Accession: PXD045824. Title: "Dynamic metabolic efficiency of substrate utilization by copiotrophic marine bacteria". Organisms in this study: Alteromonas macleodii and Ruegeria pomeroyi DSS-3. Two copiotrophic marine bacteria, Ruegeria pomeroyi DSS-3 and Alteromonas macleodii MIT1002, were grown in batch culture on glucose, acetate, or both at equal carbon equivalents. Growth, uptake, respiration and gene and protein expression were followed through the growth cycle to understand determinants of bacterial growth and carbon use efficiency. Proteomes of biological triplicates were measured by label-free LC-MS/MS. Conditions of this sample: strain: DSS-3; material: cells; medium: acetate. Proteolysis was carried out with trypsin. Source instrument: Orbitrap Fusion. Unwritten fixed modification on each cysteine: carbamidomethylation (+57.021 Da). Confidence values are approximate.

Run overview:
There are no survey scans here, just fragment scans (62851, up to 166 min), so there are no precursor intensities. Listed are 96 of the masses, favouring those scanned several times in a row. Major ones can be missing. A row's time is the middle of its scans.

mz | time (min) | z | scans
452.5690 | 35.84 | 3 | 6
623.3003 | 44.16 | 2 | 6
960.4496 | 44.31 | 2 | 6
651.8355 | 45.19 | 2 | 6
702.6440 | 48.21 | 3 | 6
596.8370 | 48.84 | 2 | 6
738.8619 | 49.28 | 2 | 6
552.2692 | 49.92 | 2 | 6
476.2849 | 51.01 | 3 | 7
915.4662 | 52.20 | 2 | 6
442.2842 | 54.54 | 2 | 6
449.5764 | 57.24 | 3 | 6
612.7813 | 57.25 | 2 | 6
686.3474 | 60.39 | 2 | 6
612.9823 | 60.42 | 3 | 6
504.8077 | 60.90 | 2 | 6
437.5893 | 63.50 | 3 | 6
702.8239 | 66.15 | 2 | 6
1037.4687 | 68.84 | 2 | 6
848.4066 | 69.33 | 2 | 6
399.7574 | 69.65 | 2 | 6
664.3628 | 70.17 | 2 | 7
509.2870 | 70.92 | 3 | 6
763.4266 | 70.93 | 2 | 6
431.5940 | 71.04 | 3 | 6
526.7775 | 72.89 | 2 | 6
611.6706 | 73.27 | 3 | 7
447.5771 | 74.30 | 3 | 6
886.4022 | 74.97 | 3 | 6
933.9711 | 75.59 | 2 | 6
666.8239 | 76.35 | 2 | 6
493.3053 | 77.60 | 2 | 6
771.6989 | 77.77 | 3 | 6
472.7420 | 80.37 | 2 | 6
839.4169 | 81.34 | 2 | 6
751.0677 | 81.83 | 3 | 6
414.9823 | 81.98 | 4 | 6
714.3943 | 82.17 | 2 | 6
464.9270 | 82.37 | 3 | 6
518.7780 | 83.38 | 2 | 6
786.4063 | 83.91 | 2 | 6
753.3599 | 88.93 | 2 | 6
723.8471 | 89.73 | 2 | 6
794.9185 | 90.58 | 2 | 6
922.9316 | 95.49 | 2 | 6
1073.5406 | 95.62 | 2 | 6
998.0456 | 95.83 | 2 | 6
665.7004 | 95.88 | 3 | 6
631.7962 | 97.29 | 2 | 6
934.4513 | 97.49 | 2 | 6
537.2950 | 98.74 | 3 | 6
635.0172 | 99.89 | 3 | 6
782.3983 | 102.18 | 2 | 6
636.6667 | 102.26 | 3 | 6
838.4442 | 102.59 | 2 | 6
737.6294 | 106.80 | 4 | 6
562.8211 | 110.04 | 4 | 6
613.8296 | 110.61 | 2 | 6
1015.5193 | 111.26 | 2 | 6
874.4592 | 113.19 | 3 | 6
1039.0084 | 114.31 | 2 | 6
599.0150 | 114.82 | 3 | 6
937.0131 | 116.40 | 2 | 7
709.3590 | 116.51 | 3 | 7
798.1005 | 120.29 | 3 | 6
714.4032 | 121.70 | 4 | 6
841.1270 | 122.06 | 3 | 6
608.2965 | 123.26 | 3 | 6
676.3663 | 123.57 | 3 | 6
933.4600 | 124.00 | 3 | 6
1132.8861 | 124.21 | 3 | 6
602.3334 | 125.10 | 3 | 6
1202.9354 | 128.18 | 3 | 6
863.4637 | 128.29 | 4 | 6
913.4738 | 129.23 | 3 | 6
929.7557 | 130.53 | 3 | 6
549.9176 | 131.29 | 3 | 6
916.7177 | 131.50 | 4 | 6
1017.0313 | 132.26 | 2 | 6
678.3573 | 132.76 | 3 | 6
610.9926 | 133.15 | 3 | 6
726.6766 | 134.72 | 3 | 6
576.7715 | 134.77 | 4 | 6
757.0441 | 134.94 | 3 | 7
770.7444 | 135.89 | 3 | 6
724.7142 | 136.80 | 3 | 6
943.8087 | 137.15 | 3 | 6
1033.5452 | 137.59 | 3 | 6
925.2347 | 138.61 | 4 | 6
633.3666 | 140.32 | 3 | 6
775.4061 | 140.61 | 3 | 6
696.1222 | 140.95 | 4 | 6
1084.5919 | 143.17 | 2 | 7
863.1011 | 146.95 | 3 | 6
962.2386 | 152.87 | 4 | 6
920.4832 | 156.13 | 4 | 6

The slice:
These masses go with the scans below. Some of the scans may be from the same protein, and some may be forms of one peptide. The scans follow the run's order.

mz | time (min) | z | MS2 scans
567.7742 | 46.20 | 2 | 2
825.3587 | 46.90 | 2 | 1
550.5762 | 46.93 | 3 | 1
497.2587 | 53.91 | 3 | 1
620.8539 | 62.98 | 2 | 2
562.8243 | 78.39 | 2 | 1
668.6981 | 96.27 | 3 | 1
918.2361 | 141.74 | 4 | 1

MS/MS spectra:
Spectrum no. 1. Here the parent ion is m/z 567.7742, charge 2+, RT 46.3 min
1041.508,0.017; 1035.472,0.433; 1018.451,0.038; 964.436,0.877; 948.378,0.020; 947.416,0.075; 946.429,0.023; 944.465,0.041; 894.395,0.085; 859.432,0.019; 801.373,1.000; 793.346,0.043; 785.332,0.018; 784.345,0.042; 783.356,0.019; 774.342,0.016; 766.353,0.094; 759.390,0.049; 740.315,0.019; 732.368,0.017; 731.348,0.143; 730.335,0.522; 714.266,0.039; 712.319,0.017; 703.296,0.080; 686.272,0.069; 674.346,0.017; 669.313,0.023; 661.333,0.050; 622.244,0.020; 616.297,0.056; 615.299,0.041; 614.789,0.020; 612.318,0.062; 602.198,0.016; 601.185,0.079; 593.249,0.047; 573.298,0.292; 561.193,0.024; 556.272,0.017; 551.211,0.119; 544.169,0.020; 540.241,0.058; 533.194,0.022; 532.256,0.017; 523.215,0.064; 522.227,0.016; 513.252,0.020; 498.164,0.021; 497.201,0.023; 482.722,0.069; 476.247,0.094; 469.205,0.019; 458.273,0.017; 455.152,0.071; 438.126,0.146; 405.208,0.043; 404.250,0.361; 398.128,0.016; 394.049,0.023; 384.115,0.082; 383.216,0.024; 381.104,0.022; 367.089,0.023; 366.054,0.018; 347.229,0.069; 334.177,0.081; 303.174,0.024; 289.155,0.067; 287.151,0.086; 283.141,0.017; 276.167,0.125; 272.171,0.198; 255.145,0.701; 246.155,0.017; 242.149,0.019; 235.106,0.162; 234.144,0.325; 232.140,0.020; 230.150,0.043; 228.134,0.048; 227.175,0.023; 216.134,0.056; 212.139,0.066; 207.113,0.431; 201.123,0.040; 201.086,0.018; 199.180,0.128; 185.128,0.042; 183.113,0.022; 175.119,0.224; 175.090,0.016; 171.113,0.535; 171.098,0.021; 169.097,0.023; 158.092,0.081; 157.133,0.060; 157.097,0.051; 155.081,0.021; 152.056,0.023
Sequence: unknown

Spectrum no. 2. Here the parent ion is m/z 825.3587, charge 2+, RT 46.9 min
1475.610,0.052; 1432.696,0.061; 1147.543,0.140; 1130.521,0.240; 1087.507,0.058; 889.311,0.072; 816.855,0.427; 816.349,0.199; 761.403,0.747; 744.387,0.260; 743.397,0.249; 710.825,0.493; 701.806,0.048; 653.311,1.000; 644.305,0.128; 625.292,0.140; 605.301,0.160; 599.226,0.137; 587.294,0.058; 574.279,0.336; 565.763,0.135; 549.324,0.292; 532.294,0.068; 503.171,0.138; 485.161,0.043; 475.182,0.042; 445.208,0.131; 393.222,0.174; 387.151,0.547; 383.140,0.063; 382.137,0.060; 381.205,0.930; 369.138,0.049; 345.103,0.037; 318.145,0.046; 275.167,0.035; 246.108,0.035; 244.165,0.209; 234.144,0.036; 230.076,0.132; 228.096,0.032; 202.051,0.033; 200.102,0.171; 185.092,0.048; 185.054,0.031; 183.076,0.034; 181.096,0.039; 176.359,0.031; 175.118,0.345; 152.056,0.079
Sequence: NDDGTPSSDPDRFAR
Confidence: very strong, 99%
Protein: 3-keto-5-aminohexanoate cleavage protein (SPOA0042, Q5LLI5)
Labelled peaks: y12++ at 653.311, y6 at 761.403, internal PSSD at 387.151, y13++ at 710.825, y1 at 175.118, y10++ at 574.279, y4 at 549.324, y6-H2O at 743.397, y10-NH3 at 1130.521, prec-H2O++ at 816.349, y3 at 393.222, y10 at 1147.543, b5 at 503.171, internal PSSDPD at 599.226, y10-NH3++ at 565.763, b2 at 230.076, y12-H2O++ at 644.305, b9 at 889.311, y4-NH3 at 532.294, internal PDRFA at 587.294, b14 at 1475.610, internal PS at 185.092, b5-H2O at 485.161, b3 at 345.103

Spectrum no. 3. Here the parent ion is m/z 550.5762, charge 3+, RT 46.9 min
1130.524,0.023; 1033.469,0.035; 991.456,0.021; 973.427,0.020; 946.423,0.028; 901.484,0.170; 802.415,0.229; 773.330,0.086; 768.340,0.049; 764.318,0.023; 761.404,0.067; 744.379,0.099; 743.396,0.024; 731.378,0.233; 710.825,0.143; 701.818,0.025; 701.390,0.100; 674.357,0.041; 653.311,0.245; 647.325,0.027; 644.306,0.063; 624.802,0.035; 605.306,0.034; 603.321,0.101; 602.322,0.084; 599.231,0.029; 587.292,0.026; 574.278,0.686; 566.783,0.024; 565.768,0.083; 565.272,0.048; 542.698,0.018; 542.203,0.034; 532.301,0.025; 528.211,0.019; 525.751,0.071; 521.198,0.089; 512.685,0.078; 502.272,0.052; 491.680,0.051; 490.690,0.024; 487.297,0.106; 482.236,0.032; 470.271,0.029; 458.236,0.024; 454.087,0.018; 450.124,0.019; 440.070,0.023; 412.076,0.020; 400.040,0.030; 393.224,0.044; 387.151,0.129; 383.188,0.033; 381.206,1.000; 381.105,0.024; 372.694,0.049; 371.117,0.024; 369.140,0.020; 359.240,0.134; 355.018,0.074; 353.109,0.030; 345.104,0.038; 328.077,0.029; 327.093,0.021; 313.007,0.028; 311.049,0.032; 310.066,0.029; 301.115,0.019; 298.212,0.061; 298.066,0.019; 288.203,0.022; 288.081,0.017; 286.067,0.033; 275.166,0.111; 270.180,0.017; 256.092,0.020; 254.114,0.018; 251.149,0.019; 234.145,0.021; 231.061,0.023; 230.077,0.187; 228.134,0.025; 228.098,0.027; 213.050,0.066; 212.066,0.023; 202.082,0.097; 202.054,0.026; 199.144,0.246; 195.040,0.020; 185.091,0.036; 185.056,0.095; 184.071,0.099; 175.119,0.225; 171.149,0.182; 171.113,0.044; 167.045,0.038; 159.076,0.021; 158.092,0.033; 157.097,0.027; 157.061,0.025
Same neutral mass as scan 2, in a different charge state and at about the same time. Recurring here: scan 2's b2, b3, y1, y3, y6, y10++, y12++ and y13++.
Sequence: NDDGTPSSDPDRFAR
Confidence: very strong, 99%
Protein: 3-keto-5-aminohexanoate cleavage protein (SPOA0042, Q5LLI5)
Labelled peaks: y6++ at 381.206, y10++ at 574.278, y12++ at 653.311, y1 at 175.119, b2 at 230.077, y13++ at 710.825, internal PSSD at 387.151, y4++ at 275.166, y6-NH3 at 744.379, a2 at 202.082, y10-NH3++ at 565.768, y9++ at 525.751, y6 at 761.404, b2-NH3 at 213.050, y12-H2O++ at 644.306, y6-NH3++ at 372.694, y14++ at 768.340, y10-H2O++ at 565.272, y3 at 393.224, b3 at 345.104, internal PS at 185.091, y9-NH3 at 1033.469, y11++ at 624.802, y1-NH3 at 158.092, y8++ at 482.236, internal PSSDPD at 599.231, b3-NH3 at 328.077, y5-NH3 at 647.325, internal PS-CO at 157.097, internal PDRFA at 587.292, y4-NH3 at 532.301, y13-H2O++ at 701.818, y6-H2O at 743.396, y10-NH3 at 1130.524, internal DD at 231.061, b2-H2O at 212.066, internal GT at 159.076, b3-H2O at 327.093, internal DDG at 288.081
Another precursor seems to contribute: VVVAGATGNVGR (2+), giving b2 at 199.144, b3 at 298.212, y5 at 502.272, y6 at 603.321, y7 at 674.357, y8 at 731.378, y9 at 802.415, y10 at 901.484

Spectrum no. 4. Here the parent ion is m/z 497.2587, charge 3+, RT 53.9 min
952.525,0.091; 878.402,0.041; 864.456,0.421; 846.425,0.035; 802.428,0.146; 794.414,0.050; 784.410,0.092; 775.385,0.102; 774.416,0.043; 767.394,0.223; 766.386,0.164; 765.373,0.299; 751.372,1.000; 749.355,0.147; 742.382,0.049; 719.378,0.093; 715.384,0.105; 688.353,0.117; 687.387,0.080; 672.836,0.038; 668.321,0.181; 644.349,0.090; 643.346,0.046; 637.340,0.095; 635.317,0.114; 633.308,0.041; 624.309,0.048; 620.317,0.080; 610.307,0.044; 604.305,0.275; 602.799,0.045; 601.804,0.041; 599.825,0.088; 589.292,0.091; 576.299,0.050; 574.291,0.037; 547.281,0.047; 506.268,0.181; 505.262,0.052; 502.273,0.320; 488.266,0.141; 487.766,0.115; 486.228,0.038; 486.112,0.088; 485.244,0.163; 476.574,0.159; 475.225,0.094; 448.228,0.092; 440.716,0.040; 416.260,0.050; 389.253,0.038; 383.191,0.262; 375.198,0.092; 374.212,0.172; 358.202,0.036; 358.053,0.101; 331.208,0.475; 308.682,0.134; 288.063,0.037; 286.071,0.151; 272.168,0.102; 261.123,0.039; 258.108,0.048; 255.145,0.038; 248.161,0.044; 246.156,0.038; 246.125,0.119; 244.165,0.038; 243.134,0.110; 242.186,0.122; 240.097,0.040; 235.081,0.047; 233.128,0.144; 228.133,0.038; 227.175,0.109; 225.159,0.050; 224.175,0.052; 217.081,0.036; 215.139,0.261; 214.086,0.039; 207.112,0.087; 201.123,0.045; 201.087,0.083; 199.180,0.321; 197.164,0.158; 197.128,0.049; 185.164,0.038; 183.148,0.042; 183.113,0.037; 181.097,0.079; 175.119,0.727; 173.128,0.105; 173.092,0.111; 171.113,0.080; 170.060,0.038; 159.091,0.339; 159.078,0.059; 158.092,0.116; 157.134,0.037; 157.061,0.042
Sequence: YQRPVASWQQAR
Confidence: very strong, 99%
Protein: 3-keto-5-aminohexanoate cleavage protein (SPOA0042, Q5LLI5)
Labelled peaks: y1 at 175.119, immonium W at 159.091, y4 at 502.273, y3 at 374.212, y4-NH3 at 485.244, b7 at 802.428, y5 at 688.353, y1-NH3 at 158.092, b6 at 715.384, y6 at 775.385, b3 at 448.228, b7-H2O at 784.410, b5 at 644.349, y10++ at 599.825, y2 at 246.156, b6++ at 358.202, y7 at 846.425

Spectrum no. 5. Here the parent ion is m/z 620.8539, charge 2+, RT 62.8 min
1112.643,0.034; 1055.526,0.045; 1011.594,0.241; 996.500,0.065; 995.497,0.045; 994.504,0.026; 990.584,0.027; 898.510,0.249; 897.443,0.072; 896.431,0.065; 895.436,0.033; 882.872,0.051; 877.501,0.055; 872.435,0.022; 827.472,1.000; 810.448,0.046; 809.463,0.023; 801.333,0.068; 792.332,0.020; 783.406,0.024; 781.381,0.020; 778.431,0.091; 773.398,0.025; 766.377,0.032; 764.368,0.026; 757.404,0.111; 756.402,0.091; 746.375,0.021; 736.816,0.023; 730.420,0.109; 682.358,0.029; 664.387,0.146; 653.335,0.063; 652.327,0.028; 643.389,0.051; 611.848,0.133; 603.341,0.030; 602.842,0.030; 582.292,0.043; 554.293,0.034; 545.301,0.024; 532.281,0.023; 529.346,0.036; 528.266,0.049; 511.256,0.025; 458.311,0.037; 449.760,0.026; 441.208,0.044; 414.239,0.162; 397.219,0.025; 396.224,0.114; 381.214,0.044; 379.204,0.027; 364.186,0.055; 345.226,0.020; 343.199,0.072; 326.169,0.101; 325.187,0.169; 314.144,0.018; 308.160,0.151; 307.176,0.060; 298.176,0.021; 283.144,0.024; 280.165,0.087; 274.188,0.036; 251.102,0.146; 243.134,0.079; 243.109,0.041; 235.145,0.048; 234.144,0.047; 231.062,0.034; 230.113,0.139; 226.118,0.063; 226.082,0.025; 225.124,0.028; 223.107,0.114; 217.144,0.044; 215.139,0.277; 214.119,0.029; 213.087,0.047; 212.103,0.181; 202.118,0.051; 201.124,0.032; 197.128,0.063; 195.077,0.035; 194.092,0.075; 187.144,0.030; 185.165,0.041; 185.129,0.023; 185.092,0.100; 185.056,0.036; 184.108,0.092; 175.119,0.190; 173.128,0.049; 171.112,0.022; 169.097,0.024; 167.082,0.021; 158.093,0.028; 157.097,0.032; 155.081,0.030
Sequence: QTLAPSNAALVR
Confidence: very strong, 99%
Protein: 3-keto-5-aminohexanoate cleavage protein (SPOA0042, Q5LLI5)
Labelled peaks: y8 at 827.472, internal TL at 215.139, y9 at 898.510, y10 at 1011.594, y1 at 175.119, b2-H2O at 212.103, b3-H2O at 325.187, b4 at 414.239, b2 at 230.113, prec-H2O++ at 611.848, b4-H2O at 396.224, y7 at 730.420, b3-NH3 at 326.169, internal PS at 185.092, b3 at 343.199, internal TL-H2O at 197.128, a2 at 202.118, y6 at 643.389, b2-NH3 at 213.087, y8-NH3 at 810.448, internal PSNAA at 441.208, y4 at 458.311, y2 at 274.188, y5 at 529.346, y11 at 1112.643, internal PSNAAL at 554.293, b8-NH3 at 766.377, internal PS-CO at 157.097, internal TL-CO at 187.144, y1-NH3 at 158.093, y9++ at 449.760, b8 at 783.406, internal AP at 169.097, internal LA at 185.129, y8-H2O at 809.463, internal PS-H2O at 167.082

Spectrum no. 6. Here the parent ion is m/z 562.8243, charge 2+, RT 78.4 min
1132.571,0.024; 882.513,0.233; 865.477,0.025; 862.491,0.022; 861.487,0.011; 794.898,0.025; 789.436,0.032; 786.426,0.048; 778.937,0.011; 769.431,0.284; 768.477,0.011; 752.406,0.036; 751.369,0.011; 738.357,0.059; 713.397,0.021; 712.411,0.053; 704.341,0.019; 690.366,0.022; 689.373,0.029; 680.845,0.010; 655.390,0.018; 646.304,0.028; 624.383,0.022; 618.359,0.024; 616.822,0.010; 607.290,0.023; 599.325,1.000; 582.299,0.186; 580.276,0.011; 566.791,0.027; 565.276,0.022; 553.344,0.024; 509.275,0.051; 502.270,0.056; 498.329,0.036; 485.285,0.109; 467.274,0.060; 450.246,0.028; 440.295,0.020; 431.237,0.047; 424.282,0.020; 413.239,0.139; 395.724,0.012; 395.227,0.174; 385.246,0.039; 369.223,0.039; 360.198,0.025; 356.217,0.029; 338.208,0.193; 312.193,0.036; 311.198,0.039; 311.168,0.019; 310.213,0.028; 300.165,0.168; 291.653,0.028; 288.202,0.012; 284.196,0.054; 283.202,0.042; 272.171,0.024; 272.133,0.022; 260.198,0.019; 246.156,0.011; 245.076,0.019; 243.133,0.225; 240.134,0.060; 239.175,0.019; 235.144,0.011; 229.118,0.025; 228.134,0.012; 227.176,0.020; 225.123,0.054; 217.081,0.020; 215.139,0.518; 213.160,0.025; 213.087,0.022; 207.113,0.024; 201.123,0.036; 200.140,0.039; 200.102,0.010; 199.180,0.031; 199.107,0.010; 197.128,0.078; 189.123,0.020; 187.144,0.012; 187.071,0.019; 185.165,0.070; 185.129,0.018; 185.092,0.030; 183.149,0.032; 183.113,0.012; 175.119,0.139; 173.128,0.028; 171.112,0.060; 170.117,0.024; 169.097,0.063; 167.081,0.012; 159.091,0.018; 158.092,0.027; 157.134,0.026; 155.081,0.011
Sequence: EILGLPAAARN
Confidence: very strong, 99%
Protein: 3-keto-5-aminohexanoate cleavage protein (SPOA0042, Q5LLI5)
Labelled peaks: y6 at 599.325, a2 at 215.139, y8 at 769.431, y9 at 882.513, b2 at 243.133, b3-H2O at 338.208, y6-NH3 at 582.299, b4-H2O at 395.227, y6++ at 300.165, b4 at 413.239, internal PA at 169.097, internal PAA at 240.134, internal LG at 171.112, internal PAAAR at 467.274, y5 at 502.270, b2-H2O at 225.123, internal ILG at 284.196, y7 at 712.411, y4 at 431.237, a4 at 385.246, y8-NH3 at 752.406, internal IL-CO at 199.180, b3 at 356.217, y6-NH3++ at 291.653, y3 at 360.198, y2-NH3 at 272.133, internal IL at 227.176, internal PAAA at 311.168

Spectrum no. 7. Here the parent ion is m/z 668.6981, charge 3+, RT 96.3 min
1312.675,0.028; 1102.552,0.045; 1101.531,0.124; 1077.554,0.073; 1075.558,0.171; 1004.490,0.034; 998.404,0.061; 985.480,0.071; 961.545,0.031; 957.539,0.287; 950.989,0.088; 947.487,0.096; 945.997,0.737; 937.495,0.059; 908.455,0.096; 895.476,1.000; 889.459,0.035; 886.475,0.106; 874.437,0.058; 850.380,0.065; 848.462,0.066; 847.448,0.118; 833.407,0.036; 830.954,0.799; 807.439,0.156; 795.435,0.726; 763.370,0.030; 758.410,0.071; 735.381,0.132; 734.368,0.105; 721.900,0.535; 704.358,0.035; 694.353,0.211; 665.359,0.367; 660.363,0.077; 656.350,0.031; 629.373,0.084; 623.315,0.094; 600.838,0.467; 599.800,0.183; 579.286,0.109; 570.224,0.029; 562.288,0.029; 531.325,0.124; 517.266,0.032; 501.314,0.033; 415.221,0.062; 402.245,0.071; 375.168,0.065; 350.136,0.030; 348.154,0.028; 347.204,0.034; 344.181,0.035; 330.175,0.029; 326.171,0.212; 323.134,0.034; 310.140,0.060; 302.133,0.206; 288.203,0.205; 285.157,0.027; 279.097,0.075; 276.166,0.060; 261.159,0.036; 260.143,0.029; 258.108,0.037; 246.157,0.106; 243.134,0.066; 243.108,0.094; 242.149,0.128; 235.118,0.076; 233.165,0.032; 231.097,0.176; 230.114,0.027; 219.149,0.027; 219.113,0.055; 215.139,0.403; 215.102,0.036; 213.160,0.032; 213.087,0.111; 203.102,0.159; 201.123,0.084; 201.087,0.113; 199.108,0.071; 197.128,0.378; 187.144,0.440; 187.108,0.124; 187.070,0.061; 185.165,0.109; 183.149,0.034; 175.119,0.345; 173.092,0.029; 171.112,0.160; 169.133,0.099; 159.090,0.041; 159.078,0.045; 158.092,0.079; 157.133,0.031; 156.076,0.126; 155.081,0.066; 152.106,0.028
Sequence: ITEAFLESRPTVEALTAR
Confidence: very strong, 99%
Protein: Homocysteine S-methyltransferase family protein (SPO3398, Q5LN14)
Labelled peaks: y16++ at 895.476, y15++ at 830.954, y17++ at 945.997, y14++ at 795.435, y13++ at 721.900, y11++ at 600.838, a2 at 187.144, b2 at 215.139, b2-H2O at 197.128, y12++ at 665.359, y1 at 175.119, y9 at 957.539, b3-H2O at 326.171, internal TEA at 302.133, internal TE at 231.097, internal PT-CO at 171.112, internal TE-CO at 203.102, y5 at 531.325, internal EA at 201.087, internal TE-H2O at 213.087, y2 at 246.157, y16-H2O++ at 886.475, internal TV at 201.123, y1-NH3 at 158.092, y6 at 660.363, internal PT at 199.108, internal TA-H2O at 155.081, internal LE at 243.134, b4 at 415.221, y17-NH3++ at 937.495, internal AF at 219.113, internal FL at 261.159, b3 at 344.181, y3 at 347.204, internal FL-CO at 233.165, y12-H2O++ at 656.350, y3-NH3 at 330.175, internal TA at 173.092, b5 at 562.288, internal EAF at 348.154, y12-NH3 at 1312.675
Another precursor seems to contribute: MKDILSELETR (2+), giving b2 at 260.143, y2 at 276.166, b3 at 375.168, y6 at 734.368, y7 at 847.448, y9 at 1075.558

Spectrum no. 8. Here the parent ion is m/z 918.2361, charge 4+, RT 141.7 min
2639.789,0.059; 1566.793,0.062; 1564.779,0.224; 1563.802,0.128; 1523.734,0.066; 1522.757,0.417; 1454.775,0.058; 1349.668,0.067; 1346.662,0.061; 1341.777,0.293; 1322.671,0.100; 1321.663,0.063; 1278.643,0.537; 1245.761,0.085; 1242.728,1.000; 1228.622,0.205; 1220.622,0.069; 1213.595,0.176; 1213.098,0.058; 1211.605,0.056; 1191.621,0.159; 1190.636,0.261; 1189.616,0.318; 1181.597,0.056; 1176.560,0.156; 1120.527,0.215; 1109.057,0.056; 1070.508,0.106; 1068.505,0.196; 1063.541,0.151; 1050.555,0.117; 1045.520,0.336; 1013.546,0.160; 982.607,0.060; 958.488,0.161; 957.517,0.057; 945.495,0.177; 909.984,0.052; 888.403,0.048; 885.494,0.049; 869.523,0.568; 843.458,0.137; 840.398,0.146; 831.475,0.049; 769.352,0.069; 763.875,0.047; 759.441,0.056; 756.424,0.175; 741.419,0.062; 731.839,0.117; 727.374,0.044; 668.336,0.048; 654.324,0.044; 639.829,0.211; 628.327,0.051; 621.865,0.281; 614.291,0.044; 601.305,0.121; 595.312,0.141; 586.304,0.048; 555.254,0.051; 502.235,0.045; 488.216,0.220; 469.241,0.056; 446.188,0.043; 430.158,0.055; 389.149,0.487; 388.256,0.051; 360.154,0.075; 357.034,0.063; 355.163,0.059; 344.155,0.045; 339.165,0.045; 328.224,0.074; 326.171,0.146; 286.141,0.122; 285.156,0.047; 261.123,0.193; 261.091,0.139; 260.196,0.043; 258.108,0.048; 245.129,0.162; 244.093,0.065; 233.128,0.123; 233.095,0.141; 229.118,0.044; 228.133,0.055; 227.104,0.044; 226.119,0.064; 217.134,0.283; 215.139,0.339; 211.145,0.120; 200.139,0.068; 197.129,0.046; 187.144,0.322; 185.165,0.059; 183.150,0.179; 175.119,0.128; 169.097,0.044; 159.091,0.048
Sequence: unassigned
Some peaks fit a peptide that may have been co-isolated: QSQISMTTQDLPFPIDLAMAESGFK (3+), giving b3 at 344.155, y7 at 769.352, y10 at 1068.505, y12 at 1278.643, y14 at 1522.757

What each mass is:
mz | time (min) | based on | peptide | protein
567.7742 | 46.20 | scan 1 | no label | -
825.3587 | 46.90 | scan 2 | NDDGTPSSDPDRFAR | 3-keto-5-aminohexanoate cleavage protein (Q5LLI5)
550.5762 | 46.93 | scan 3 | NDDGTPSSDPDRFAR | 3-keto-5-aminohexanoate cleavage protein (Q5LLI5)
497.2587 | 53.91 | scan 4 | YQRPVASWQQAR | 3-keto-5-aminohexanoate cleavage protein (Q5LLI5)
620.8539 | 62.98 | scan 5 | QTLAPSNAALVR | 3-keto-5-aminohexanoate cleavage protein (Q5LLI5)
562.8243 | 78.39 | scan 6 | EILGLPAAARN | 3-keto-5-aminohexanoate cleavage protein (Q5LLI5)
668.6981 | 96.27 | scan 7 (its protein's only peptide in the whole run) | ITEAFLESRPTVEALTAR | Homocysteine S-methyltransferase family protein (Q5LN14) (rests on one peptide)
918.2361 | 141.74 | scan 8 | no label | -

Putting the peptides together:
- Scans 2, 3, 4, 5 and 6: 4 peptides of 3-keto-5-aminohexanoate cleavage protein (SPOA0042, Q5LLI5). These scans cover residues 56-70, 241-252 and 261-283 of its 283 residues.